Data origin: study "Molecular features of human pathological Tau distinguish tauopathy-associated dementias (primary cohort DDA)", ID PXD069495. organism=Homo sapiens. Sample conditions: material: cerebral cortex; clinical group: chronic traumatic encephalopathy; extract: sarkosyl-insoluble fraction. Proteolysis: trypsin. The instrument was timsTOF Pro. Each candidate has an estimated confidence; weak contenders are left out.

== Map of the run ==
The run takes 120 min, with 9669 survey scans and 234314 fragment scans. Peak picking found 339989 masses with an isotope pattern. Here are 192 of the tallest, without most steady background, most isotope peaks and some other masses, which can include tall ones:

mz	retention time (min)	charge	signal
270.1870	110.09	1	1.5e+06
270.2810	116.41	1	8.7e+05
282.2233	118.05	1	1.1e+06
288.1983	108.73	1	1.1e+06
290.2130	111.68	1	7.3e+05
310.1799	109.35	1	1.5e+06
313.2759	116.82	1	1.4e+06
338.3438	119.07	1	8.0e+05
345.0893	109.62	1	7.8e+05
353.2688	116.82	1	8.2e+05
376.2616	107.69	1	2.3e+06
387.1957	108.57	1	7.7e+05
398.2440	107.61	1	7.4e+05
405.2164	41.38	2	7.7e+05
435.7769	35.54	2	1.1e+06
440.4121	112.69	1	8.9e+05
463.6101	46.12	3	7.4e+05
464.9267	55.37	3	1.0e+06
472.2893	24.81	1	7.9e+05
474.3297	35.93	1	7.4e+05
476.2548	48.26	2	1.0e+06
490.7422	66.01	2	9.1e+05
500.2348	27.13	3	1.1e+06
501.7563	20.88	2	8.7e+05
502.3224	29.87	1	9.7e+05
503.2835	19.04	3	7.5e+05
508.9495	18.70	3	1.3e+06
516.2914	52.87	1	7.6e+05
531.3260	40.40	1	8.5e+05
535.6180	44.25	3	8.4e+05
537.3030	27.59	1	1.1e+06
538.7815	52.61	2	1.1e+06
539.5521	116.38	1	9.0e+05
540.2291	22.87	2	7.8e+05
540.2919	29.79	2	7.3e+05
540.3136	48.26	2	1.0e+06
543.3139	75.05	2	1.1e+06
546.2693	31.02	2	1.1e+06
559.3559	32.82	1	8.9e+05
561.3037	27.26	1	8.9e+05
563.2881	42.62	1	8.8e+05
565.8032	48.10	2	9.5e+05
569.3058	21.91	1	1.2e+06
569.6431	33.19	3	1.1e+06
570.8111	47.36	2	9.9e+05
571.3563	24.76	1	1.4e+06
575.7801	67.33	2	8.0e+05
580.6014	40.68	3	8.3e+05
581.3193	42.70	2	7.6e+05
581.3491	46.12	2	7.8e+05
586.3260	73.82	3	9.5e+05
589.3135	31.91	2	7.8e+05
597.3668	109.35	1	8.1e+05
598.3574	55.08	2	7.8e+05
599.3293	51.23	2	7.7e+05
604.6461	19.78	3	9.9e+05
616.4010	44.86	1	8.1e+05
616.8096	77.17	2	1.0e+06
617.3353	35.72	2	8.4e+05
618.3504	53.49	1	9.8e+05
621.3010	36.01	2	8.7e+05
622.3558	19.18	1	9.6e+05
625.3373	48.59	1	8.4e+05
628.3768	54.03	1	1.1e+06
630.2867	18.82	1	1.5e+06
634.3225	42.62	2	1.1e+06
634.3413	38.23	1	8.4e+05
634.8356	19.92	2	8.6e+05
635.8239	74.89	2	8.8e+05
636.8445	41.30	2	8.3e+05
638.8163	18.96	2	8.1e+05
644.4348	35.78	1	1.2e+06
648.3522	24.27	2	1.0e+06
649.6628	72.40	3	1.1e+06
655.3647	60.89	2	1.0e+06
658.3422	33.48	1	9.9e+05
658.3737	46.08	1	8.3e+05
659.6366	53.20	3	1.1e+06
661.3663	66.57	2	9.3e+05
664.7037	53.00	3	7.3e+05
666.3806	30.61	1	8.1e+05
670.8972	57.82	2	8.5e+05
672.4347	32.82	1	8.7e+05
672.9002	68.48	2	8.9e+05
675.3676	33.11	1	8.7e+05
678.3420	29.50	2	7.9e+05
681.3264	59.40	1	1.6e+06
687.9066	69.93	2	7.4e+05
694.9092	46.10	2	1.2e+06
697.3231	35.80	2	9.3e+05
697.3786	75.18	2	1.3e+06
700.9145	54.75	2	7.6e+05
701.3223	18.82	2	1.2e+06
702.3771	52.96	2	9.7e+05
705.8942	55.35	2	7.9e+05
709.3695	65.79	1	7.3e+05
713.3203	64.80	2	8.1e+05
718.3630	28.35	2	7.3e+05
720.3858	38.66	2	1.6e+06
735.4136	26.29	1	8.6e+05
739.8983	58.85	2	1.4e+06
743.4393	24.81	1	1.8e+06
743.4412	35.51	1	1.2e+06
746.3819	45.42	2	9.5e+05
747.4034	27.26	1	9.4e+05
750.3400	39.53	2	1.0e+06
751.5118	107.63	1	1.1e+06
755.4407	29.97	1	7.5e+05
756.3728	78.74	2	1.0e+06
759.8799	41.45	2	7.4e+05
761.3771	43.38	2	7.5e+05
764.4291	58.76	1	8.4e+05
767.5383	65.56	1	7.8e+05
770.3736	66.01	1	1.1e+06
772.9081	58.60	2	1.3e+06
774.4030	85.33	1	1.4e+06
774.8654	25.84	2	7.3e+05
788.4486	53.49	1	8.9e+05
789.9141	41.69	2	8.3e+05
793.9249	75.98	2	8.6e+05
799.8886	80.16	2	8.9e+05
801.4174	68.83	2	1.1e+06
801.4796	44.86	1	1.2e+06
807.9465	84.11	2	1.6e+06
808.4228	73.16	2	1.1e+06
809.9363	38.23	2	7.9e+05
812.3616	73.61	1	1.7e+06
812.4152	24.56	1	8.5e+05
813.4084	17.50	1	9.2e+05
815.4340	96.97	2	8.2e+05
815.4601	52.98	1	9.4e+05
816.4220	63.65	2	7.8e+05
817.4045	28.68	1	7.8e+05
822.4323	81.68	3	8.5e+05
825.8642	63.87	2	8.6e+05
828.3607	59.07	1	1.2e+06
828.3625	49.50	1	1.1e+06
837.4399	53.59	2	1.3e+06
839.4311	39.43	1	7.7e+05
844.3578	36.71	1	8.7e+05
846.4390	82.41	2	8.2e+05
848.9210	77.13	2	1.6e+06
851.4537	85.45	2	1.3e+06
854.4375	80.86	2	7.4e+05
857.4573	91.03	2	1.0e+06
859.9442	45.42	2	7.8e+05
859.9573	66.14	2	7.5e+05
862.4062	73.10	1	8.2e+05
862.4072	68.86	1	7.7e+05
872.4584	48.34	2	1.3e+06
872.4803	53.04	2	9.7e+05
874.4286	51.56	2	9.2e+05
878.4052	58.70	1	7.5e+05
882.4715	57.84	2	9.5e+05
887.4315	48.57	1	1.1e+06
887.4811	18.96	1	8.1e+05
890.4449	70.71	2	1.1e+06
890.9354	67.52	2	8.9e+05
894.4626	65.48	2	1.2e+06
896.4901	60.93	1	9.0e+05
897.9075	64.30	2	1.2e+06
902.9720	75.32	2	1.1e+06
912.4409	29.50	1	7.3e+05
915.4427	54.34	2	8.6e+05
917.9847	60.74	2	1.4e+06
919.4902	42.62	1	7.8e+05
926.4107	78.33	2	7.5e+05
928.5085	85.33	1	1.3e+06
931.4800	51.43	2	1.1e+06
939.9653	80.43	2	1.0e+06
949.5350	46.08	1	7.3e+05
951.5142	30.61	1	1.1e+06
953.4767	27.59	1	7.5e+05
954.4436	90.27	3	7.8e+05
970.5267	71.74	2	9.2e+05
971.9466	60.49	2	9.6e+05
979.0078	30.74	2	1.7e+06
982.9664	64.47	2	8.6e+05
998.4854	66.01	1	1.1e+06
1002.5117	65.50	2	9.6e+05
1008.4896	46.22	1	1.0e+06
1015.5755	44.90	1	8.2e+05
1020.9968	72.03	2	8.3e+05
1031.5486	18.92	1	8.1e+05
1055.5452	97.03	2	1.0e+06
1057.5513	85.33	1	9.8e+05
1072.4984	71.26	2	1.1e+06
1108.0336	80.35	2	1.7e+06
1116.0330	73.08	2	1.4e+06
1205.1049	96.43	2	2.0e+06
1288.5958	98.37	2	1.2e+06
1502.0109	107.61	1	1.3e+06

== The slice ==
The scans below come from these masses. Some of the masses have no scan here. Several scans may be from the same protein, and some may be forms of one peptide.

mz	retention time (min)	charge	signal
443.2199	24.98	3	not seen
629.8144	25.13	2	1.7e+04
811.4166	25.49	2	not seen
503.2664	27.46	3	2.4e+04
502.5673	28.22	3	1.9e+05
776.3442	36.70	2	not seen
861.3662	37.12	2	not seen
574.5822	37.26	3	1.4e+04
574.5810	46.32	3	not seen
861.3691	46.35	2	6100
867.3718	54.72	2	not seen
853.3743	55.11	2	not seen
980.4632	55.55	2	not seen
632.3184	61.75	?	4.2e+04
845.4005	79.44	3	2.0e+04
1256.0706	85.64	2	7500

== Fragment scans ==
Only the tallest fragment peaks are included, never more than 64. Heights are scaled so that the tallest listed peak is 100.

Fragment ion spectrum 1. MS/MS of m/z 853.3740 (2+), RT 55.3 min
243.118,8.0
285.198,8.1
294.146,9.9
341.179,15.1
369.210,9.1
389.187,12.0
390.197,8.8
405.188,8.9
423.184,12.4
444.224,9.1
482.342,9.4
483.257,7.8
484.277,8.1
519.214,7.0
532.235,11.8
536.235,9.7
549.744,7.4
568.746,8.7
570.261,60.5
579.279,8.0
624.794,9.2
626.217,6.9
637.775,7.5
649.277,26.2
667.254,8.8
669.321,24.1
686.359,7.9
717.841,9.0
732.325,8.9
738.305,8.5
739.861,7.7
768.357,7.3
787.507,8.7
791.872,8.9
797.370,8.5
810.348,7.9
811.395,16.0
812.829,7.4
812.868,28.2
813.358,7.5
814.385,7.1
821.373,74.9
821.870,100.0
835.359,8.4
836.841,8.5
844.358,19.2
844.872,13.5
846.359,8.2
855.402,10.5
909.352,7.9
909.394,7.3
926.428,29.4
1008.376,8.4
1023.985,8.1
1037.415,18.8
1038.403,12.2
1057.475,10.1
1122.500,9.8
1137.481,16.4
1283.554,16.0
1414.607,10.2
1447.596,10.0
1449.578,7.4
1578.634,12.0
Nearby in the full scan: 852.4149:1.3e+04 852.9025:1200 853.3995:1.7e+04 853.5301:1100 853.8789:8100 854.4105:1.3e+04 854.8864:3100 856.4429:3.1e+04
Top hit: KMEMEMEQVFEM(+15.99)K
Confidence in the match: high
Peak identities:
mz,ion
294.146,y2
423.184,y3
570.261,y4
669.321,y5
926.428,y7
1057.475,y8
389.187,b3
649.277,b5
909.352,b7
1037.415,b8
519.214,b8++
568.746,b9++
1283.554,b10
405.188,y3-H2O
390.197,y6-H2O++
909.394,y7-NH3
243.118,b2-NH3
821.373,precursor-CH4SO++
844.358,precursor-H2O++
844.872,precursor-NH3++
821.870,precursor-CH4SO++ iso1

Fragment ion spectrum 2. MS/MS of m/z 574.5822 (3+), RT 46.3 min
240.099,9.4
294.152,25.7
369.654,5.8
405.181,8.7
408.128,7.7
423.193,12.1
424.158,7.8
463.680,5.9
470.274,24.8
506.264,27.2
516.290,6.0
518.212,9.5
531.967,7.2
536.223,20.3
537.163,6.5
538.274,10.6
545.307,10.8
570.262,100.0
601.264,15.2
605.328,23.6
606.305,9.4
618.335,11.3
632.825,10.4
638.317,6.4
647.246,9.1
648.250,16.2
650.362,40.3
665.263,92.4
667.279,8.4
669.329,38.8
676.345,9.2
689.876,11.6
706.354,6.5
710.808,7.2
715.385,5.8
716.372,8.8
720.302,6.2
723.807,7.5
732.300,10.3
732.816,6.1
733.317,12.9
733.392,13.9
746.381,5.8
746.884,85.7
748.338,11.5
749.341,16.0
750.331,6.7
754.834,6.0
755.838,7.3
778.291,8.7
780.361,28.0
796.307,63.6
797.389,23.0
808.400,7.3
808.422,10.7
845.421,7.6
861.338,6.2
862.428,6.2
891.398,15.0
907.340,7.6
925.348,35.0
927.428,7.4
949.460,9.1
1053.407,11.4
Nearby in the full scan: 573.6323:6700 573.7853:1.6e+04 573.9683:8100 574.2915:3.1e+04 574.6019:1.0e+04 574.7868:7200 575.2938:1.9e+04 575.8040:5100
Compared with scan 1, this peptide measures about 15.99 Da heavier. Shared peaks include scan 1's y2, y3, y4 and y5. Shifted by that mass: scan 1's b5 to 665.263, b7 to 925.348, b8 to 1053.407.
Top hit: KMEM(+15.99)EMEQVFEM(+15.99)K
Confidence in the match: low
Alternatives: KM(+15.99)EMEMEQVFEM(+15.99)K [low]
These differ only in where the modification sits.
Peak identities for the first candidate:
mz,ion
294.152,y2
423.193,y3
570.262,y4
669.329,y5
797.389,y6
667.279,y10++
536.223,b4
665.263,b5
796.307,b6
925.348,b7
1053.407,b8
405.181,y3-H2O
506.264,y4-CH4SO
605.328,y5-CH4SO
733.392,y6-CH4SO
780.361,y6-NH3
862.428,y7-CH4SO
518.212,b4-H2O
601.264,b5-CH4SO
778.291,b6-H2O
907.340,b7-H2O
408.128,int MEM(+15.99)
424.158,int FEM(+15.99)

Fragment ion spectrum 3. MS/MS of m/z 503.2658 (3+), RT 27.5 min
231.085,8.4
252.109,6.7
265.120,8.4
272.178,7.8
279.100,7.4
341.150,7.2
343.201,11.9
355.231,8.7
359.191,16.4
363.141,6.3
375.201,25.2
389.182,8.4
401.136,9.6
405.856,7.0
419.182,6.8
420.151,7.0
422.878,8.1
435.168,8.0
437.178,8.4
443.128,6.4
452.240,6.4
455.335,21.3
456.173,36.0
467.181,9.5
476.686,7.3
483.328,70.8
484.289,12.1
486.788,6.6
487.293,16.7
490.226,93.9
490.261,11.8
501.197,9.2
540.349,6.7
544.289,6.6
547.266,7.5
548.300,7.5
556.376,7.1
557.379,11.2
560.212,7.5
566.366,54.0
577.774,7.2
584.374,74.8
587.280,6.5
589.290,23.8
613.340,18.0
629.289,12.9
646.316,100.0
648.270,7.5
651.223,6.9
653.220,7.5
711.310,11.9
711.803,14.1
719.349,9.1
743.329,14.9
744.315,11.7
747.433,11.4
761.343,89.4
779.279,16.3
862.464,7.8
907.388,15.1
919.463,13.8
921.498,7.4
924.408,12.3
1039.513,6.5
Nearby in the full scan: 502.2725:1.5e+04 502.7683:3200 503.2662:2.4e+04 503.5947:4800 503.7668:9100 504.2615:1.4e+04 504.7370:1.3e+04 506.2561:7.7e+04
Top hit: KLAAVTYN(+0.98)GVDNNK
Confidence in the match: high
Peak identities:
mz,ion
375.201,y3
490.226,y4
589.290,y5
646.316,y6
761.343,y7
924.408,y8
483.328,b5
584.374,b6
747.433,b7
862.464,b8
629.289,y6-NH3
743.329,y7-H2O
744.315,y7-NH3
907.388,y8-NH3
566.366,b6-H2O
455.335,a5
265.120,int TY
343.201,int AAVT
355.231,int LAAV

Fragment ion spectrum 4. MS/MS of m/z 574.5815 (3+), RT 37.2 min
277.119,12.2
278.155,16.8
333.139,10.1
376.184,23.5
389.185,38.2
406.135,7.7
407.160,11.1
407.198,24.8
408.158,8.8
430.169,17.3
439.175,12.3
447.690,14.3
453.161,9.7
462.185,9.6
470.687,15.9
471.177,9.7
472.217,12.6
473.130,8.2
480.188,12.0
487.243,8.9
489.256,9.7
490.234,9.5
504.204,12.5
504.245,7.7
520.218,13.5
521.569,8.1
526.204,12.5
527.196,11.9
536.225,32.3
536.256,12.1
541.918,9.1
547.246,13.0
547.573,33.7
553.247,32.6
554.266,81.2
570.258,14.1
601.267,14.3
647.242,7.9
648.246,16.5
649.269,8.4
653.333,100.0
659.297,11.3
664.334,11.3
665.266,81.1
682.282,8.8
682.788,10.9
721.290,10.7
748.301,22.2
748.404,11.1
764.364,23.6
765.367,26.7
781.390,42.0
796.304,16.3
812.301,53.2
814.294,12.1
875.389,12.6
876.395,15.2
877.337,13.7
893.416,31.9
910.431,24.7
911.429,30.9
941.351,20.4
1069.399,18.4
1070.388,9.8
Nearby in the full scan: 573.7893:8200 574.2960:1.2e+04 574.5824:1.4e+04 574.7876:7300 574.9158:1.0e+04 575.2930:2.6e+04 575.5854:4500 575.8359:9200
Top hit: KM(+15.99)EMEM(+15.99)EQVFEMK
Confidence in the match: low
Alternatives: KMEM(+15.99)EM(+15.99)EQVFEMK [low]
These differ only in where the modification sits.
Peak identities for the first candidate:
mz,ion
278.155,y2
407.198,y3
554.266,y4
653.333,y5
781.390,y6
910.431,y7
536.225,b4
665.266,b5
333.139,b5++
812.301,b6
941.351,b7
471.177,b7++
1069.399,b8
389.185,y3-H2O
536.256,y4-H2O
764.364,y6-NH3
893.416,y7-NH3
601.267,b5-CH4SO
648.246,b5-NH3
748.301,b6-CH4SO
526.204,b8-H2O++
649.269,b10-H2O++
553.247,precursor-CH4SO+++
277.119,int FE
408.158,int FEM
504.245,int EQVF

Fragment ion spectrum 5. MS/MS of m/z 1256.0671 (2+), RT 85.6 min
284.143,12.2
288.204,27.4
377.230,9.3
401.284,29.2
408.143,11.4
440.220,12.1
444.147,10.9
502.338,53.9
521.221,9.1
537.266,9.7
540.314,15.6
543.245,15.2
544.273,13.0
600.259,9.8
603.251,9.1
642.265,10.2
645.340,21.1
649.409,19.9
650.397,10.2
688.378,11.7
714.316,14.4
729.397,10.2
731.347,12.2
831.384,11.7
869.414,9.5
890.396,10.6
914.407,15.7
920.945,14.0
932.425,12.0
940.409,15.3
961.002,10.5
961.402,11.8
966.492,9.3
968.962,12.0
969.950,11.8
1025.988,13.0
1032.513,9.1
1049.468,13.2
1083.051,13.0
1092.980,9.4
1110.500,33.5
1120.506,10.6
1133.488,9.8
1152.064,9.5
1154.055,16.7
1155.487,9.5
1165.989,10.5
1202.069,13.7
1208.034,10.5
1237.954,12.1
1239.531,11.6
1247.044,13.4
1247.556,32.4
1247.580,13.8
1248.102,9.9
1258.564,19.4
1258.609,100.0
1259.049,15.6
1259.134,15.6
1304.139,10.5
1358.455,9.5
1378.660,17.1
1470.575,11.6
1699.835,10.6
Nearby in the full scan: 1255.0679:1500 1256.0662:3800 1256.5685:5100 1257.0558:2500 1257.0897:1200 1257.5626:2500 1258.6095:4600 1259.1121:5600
Top hit: QYPWGVAEVENGEHC(+47.98)DFTILR
Confidence in the match: very low
Peak identities:
mz,ion
288.204,y2
401.284,y3
502.338,y4
649.409,y5
1110.500,y19++
731.347,b6
714.316,b6-NH3
914.407,b8-NH3
1247.044,precursor-H2O++
1247.556,precursor-NH3++

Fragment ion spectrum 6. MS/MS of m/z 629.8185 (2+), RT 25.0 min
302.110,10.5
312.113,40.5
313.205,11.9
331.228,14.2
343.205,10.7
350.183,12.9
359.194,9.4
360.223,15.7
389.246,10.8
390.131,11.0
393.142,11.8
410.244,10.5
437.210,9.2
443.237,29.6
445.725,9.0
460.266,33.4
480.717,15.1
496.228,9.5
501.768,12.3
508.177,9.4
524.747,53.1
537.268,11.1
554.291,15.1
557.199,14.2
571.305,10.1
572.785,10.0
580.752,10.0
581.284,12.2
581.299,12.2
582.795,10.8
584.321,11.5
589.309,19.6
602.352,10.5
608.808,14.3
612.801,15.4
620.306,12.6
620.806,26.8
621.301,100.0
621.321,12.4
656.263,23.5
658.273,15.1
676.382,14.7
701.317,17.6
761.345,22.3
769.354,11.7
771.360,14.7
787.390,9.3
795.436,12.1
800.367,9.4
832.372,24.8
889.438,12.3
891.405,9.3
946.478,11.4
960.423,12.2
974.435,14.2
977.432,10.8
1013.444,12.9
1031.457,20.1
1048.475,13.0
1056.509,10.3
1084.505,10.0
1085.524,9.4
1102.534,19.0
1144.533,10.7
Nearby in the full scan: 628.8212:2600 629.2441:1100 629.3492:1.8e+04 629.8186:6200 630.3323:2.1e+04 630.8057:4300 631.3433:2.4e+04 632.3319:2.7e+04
Top hit: PLAQMEEERR
Confidence in the match: high
Peak identities:
mz,ion
460.266,y3
589.309,y4
977.432,y7
1048.475,y8
524.747,y8++
581.284,y9++
410.244,b4
1084.505,b9
443.237,y3-NH3
571.305,y4-H2O
701.317,y5-NH3
832.372,y6-NH3
960.423,y7-NH3
480.717,y7-NH3++
1031.457,y8-NH3
1144.533,y9-NH3
572.785,y9-NH3++
1056.509,a9
620.806,precursor-H2O++
621.301,precursor-NH3++
390.131,int MEE

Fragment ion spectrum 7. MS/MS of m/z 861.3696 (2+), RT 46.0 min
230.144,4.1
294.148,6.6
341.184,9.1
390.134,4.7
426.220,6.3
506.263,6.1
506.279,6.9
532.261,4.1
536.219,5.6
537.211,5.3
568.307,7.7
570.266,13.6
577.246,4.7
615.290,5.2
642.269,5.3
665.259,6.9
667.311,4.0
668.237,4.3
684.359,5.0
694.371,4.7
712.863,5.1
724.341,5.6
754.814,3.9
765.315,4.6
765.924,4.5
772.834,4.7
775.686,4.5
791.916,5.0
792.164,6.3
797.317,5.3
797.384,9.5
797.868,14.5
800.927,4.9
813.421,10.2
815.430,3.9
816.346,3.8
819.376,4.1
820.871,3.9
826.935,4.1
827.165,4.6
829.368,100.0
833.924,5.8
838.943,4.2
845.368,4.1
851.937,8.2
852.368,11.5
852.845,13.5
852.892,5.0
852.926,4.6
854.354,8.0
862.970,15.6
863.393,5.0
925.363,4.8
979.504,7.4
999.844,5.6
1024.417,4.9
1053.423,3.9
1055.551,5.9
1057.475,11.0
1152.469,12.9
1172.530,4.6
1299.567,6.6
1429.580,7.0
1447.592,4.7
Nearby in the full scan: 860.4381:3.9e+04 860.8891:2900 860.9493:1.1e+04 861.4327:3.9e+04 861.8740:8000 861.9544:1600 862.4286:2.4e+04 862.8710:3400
Against scan 1, the neutral mass is about 15.99 Da heavier. Recurring here: that scan's y2, y4 and y8. Shifted by that mass: scan 1's b5 to 665.259, b7 to 925.363, b8 to 1053.423, b10 to 1299.567.
Top hit: KM(+15.99)EMEMEQVFEM(+15.99)K
Confidence in the match: medium
Alternatives: KMEM(+15.99)EMEQVFEM(+15.99)K [very low]
These differ only in where the modification sits.
Peak identities for the first candidate:
mz,ion
294.148,y2
570.266,y4
797.384,y6
1057.475,y8
797.317,y12++
536.219,b4
665.259,b5
925.363,b7
1053.423,b8
1152.469,b9
1299.567,b10
506.263,y4-CH4SO
1429.580,y11-NH3
765.315,y12-CH4SO++
341.184,b3-CH4SO
829.368,precursor-CH4SO++
852.368,precursor-H2O++
852.845,precursor-NH3++
390.134,int EME

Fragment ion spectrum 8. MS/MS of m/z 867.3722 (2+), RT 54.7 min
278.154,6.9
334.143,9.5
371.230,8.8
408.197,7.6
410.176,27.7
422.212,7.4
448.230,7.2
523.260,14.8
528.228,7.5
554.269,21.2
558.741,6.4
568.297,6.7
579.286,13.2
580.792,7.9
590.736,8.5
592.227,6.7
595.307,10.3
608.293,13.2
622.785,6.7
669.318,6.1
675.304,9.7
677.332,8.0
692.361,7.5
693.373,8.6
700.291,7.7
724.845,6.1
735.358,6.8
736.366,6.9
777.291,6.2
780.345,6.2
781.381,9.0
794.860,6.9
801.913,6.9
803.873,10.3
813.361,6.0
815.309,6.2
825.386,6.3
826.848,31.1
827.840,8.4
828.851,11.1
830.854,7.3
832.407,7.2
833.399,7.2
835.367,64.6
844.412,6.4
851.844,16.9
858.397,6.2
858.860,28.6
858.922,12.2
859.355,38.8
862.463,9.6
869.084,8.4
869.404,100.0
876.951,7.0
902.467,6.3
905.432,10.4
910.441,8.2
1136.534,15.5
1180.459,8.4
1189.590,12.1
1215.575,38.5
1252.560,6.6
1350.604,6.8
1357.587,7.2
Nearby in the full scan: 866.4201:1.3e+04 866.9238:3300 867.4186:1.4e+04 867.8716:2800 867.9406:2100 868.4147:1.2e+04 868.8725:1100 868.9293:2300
Top hit: none found

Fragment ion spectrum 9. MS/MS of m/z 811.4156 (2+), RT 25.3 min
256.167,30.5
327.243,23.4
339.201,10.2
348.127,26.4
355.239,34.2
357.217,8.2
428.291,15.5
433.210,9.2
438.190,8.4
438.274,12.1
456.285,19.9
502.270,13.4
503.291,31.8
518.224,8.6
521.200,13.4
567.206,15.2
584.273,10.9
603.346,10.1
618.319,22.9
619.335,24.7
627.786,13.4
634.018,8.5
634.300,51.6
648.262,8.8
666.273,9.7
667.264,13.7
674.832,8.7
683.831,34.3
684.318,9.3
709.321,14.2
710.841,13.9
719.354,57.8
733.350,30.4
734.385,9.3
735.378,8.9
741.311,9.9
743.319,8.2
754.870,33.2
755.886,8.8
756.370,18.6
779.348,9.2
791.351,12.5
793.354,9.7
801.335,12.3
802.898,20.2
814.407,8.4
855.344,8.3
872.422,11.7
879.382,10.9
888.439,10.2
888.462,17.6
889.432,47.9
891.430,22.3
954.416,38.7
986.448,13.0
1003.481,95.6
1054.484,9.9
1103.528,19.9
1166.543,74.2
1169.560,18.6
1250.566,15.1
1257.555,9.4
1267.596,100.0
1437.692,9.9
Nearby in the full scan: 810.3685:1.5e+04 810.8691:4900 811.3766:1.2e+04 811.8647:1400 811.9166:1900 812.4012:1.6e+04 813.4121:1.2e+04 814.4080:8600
Top hit: LAAVTYNGVDN(+0.98)NKNK
Confidence in the match: fairly high
Alternatives: LAAVTYNGVDNNKN(+0.98)K [very low]
These differ only in where the modification sits.
Peak identities for the first candidate:
mz,ion
503.291,y4
618.319,y5
733.350,y6
889.432,y8
1003.481,y9
1166.543,y10
1267.596,y11
634.300,y11++
683.831,y12++
1437.692,y13
719.354,y13++
754.870,y14++
256.167,b3
355.239,b4
456.285,b5
619.335,b6
814.407,y7-H2O
872.422,y8-NH3
986.448,y9-NH3
1250.566,y11-NH3
674.832,y12-H2O++
710.841,y13-NH3++
438.274,b5-H2O
802.898,precursor-NH3++

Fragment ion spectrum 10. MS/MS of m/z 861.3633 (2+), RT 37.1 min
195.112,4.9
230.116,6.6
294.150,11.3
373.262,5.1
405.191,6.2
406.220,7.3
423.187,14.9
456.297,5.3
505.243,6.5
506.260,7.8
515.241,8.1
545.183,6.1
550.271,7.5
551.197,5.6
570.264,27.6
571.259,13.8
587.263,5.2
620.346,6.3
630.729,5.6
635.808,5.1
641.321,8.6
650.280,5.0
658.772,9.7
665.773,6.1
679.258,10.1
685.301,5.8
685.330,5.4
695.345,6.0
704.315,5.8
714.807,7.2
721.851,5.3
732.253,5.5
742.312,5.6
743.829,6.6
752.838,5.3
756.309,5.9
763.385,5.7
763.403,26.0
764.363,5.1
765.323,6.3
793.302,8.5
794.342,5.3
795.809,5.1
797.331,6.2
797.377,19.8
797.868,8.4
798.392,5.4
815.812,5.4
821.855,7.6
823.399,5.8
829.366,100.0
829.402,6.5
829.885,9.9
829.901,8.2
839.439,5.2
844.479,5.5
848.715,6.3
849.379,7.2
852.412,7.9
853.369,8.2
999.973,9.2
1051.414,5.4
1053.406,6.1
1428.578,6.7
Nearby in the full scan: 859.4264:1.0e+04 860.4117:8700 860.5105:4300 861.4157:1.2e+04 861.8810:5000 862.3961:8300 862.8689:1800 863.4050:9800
Top hit: KMEM(+15.99)EMEQVFEM(+15.99)K
Confidence in the match: very low
Alternatives: KMEMEM(+15.99)EQVFEM(+15.99)K [very low]; KM(+15.99)EMEMEQVFEM(+15.99)K [very low]
These differ only in where the modification sits.
Peak identities for the first candidate:
mz,ion
294.150,y2
423.187,y3
570.264,y4
797.377,y6
797.331,y12++
1053.406,b8
650.280,b10++
1428.578,b11
714.807,b11++
506.260,y4-CH4SO
658.772,y10-NH3++
765.323,y12-CH4SO++
829.366,precursor-CH4SO++

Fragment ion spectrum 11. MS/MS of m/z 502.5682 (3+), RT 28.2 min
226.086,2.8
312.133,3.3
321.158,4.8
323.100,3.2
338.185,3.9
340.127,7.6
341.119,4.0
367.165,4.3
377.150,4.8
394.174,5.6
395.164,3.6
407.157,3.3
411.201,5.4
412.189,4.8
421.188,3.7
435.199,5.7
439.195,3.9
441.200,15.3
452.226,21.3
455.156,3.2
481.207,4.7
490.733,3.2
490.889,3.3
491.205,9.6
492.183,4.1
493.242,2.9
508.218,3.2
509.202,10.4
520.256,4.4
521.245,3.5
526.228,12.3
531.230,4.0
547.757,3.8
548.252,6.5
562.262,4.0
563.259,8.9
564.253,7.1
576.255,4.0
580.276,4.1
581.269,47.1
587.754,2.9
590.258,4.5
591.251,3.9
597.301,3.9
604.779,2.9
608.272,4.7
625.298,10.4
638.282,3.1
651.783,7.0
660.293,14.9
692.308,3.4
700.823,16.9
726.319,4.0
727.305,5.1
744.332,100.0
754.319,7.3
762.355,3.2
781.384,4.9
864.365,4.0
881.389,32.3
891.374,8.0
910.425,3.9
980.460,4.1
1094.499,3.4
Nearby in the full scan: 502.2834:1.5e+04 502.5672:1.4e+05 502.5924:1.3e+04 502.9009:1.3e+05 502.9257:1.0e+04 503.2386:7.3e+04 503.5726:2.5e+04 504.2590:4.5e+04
Top hit: DVT(-18.01)NNVHYENYR
Confidence in the match: low
Alternatives: D(-18.01)VTNNVHYENYR [very low]
These differ only in where the modification sits.
Peak identities for the first candidate:
mz,ion
338.185,y2
452.226,y3
581.269,y4
744.332,y5
881.389,y6
441.200,y6++
980.460,y7
490.733,y7++
1094.499,y8
547.757,y8++
604.779,y9++
412.189,b4
526.228,b5
625.298,b6
762.355,b7
321.158,y2-NH3
435.199,y3-NH3
563.259,y4-H2O
726.319,y5-H2O
727.305,y5-NH3
864.365,y6-NH3
394.174,b4-H2O
508.218,b5-H2O
509.202,b5-NH3
608.272,b6-NH3
597.301,a6
312.133,int T(-18.01)NN
407.157,int YEN
411.201,int VT(-18.01)NN

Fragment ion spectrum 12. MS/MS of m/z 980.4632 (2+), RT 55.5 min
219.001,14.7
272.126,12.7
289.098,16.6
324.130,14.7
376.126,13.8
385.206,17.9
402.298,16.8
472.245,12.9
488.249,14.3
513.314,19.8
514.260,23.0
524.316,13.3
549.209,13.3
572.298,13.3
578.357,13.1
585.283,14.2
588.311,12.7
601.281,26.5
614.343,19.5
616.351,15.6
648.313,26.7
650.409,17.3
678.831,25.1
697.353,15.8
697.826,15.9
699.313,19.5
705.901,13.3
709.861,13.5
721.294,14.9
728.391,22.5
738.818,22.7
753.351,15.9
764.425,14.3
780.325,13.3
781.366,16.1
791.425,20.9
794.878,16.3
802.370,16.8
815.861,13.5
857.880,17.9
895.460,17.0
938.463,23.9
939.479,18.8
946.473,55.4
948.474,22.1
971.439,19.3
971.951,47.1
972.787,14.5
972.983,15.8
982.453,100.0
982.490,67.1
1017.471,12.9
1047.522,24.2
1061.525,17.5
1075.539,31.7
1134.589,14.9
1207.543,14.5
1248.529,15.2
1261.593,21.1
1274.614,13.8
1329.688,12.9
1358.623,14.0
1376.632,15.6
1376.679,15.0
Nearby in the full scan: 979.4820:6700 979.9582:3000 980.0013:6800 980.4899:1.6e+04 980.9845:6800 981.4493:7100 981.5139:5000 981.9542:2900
Top hit: GVAEVENGEHC(+71.04)DFTILR
Confidence in the match: medium
Peak identities:
mz,ion
764.425,y6
938.463,y7
1075.539,y8
1261.593,y10
802.370,y13++
585.283,b6
699.313,b7
780.325,b14++
1358.623,y11-NH3
857.880,y14-H2O++
721.294,b13-NH3++
971.439,precursor-H2O++
971.951,precursor-NH3++

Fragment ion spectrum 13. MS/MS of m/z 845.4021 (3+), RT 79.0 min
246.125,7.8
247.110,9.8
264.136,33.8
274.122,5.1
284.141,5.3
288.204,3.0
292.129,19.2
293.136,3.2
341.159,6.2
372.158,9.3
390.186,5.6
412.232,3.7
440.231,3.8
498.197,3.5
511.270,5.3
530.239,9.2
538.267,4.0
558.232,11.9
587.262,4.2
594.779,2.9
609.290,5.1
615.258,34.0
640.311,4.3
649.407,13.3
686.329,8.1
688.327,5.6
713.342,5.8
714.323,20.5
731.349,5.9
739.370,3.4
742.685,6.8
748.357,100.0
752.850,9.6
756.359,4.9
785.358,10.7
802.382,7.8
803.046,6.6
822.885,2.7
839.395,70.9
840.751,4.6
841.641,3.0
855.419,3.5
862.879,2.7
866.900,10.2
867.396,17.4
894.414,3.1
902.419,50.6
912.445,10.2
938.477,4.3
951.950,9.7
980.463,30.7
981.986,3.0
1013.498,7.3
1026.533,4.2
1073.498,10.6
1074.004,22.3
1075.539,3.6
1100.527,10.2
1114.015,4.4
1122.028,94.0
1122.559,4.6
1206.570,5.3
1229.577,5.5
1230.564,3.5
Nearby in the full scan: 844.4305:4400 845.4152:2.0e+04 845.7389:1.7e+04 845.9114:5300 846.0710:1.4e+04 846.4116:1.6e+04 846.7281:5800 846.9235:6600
Top hit: QYPWGVAEVENGEHC(+71.04)DFTILR
Confidence in the match: high
Peak identities:
mz,ion
288.204,y2
649.407,y5
938.477,y7
1075.539,y8
538.267,y8++
688.327,y11++
752.850,y12++
866.900,y14++
902.419,y15++
951.950,y16++
980.463,y17++
1073.498,y18++
1122.028,y19++
748.357,y19+++
292.129,b2
731.349,b6
802.382,b7
274.122,b2-H2O
372.158,b3-NH3
558.232,b4-NH3
615.258,b5-NH3
713.342,b6-H2O
714.323,b6-NH3
785.358,b7-NH3
264.136,a2
839.395,precursor-H2O+++
284.141,int PW
341.159,int PWG
440.231,int PWGV
640.311,int PWGVAE
867.396,y14++ iso1
1074.004,y18++ iso1

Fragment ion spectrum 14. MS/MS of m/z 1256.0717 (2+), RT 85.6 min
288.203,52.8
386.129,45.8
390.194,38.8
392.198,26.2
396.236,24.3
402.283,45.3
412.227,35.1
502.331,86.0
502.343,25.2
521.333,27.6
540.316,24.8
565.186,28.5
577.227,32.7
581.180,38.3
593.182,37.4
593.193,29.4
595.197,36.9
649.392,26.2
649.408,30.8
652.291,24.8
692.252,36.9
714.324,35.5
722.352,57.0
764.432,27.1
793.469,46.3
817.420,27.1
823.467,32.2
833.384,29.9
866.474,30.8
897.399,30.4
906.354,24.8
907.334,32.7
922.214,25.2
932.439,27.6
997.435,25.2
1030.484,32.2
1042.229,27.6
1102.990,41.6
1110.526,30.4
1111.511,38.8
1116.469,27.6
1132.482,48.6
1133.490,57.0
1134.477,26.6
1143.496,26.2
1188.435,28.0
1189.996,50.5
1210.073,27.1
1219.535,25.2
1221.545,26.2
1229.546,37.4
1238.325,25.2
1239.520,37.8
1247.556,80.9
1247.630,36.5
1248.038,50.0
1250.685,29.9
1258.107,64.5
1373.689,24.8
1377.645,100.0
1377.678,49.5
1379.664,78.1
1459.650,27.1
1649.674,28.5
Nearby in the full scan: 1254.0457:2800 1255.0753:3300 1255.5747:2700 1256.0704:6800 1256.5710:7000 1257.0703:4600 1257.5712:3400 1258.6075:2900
Top hit: QYPWGVAEVENGEHC(+47.98)DFTILR
Confidence in the match: low
Peak identities:
mz,ion
288.203,y2
502.331,y4
649.408,y5
764.432,y6
1110.526,y19++
1030.484,b9
1459.650,b13
897.399,y7-H2O
1221.545,y10-NH3
714.324,b6-NH3
1247.556,precursor-NH3++

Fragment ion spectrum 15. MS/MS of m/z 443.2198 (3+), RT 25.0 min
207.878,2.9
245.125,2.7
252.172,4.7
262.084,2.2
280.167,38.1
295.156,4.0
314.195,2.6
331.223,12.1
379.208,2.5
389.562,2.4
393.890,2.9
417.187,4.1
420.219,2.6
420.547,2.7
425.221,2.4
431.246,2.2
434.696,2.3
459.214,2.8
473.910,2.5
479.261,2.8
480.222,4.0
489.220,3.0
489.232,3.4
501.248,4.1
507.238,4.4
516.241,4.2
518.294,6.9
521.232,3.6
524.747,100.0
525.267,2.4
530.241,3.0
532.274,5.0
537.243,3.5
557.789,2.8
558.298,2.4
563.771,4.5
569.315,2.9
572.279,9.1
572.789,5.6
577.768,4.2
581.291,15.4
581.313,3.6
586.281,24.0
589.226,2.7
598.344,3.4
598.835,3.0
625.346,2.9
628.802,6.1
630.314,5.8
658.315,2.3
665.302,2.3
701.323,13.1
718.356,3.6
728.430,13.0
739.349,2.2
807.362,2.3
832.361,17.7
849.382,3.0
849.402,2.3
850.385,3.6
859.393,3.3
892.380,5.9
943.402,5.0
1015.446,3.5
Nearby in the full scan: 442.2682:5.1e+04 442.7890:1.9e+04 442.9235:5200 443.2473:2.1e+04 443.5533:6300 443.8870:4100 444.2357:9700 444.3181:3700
Relative to scan 6, the neutral mass is about 69.02 Da heavier. Shared peaks include that scan's y8++ and y9++. Shifted by that mass: that scan's b4 to 479.261 (b5 here).
Top hit: S(-18.01)PLAQMEEERR
Confidence in the match: fairly high
Peak identities:
mz,ion
331.223,y2
295.156,y4++
718.356,y5
849.382,y6
489.232,y7++
524.747,y8++
581.291,y9++
280.167,b3
479.261,b5
739.349,b7
314.195,y2-NH3
572.279,y4-NH3
701.323,y5-NH3
832.361,y6-NH3
480.222,y7-H2O++
516.241,y8-NH3++
572.789,y9-NH3++
850.385,b8-H2O
252.172,a3

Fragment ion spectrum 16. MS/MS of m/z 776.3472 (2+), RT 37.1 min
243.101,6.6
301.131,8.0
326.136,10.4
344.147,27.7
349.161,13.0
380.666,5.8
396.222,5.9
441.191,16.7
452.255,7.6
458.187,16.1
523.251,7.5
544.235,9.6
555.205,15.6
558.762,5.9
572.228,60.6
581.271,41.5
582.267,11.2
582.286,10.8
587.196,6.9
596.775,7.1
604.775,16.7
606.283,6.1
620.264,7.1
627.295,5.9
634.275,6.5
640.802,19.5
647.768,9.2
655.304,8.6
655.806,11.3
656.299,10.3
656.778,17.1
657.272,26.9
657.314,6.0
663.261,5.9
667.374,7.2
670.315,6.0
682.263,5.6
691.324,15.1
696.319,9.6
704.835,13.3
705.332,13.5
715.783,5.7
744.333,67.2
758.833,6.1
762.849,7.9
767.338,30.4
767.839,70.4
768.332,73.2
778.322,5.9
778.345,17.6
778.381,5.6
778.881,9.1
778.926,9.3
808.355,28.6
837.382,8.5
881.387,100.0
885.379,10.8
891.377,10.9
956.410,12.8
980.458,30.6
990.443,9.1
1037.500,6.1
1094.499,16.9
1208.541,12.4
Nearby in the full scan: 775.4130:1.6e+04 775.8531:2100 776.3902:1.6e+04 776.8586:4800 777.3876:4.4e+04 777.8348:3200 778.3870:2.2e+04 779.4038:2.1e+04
Top hit: (+27.99)-DVTNNVHYENYR
Confidence in the match: fairly high
Peak identities:
mz,ion
581.271,y4
744.333,y5
881.387,y6
441.191,y6++
980.458,y7
1094.499,y8
1208.541,y9
604.775,y9++
655.304,y10++
704.835,y11++
243.101,b2
344.147,b3
458.187,b4
572.228,b5
808.355,b7
696.319,y11-NH3++
326.136,b3-H2O
555.205,b5-NH3
544.235,a5
767.338,precursor-H2O++
767.839,precursor-NH3++
301.131,int HY
655.806,y10++ iso1
705.332,y11++ iso1

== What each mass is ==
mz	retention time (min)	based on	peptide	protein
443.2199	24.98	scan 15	S(-18.01)PLAQMEEERR	SEPTIN7
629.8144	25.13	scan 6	PLAQMEEERR	SEPTIN7
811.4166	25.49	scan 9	LAAVTYNGVDN(+0.98)NKNK (site uncertain)	SEPTIN7
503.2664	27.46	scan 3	KLAAVTYN(+0.98)GVDNNK	SEPTIN7
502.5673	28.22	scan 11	DVT(-18.01)NNVHYENYR (site uncertain)	SEPTIN7
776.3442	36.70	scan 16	(+27.99)-DVTNNVHYENYR	SEPTIN7
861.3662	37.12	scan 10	KMEM(+15.99)EMEQVFEM(+15.99)K (site uncertain)	SEPTIN7
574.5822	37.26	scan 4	KM(+15.99)EMEM(+15.99)EQVFEMK (site uncertain)	SEPTIN7
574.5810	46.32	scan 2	KMEM(+15.99)EMEQVFEM(+15.99)K (site uncertain)	SEPTIN7
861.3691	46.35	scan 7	KM(+15.99)EMEMEQVFEM(+15.99)K (site uncertain)	SEPTIN7
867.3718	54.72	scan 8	unassigned	-
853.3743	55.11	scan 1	KMEMEMEQVFEM(+15.99)K	SEPTIN7
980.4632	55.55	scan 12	GVAEVENGEHC(+71.04)DFTILR (uncertain)	SEPTIN7, if the peptide is right
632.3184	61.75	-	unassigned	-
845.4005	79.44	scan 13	QYPWGVAEVENGEHC(+71.04)DFTILR	SEPTIN7
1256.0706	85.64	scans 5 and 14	QYPWGVAEVENGEHC(+47.98)DFTILR (only a guess)	SEPTIN7, if the peptide is right

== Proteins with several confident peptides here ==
- Scans 1, 2, 3, 4, 6, 7, 9, 10, 11, 13, 15 and 16: 7 peptides of Septin-7 (SEPTIN7, Q16181). These scans cover residues 266-286, 299-310, 313-328, 334-344 and 352-364 of its 437 residues. Scans 5, 12 and 14 may belong here too.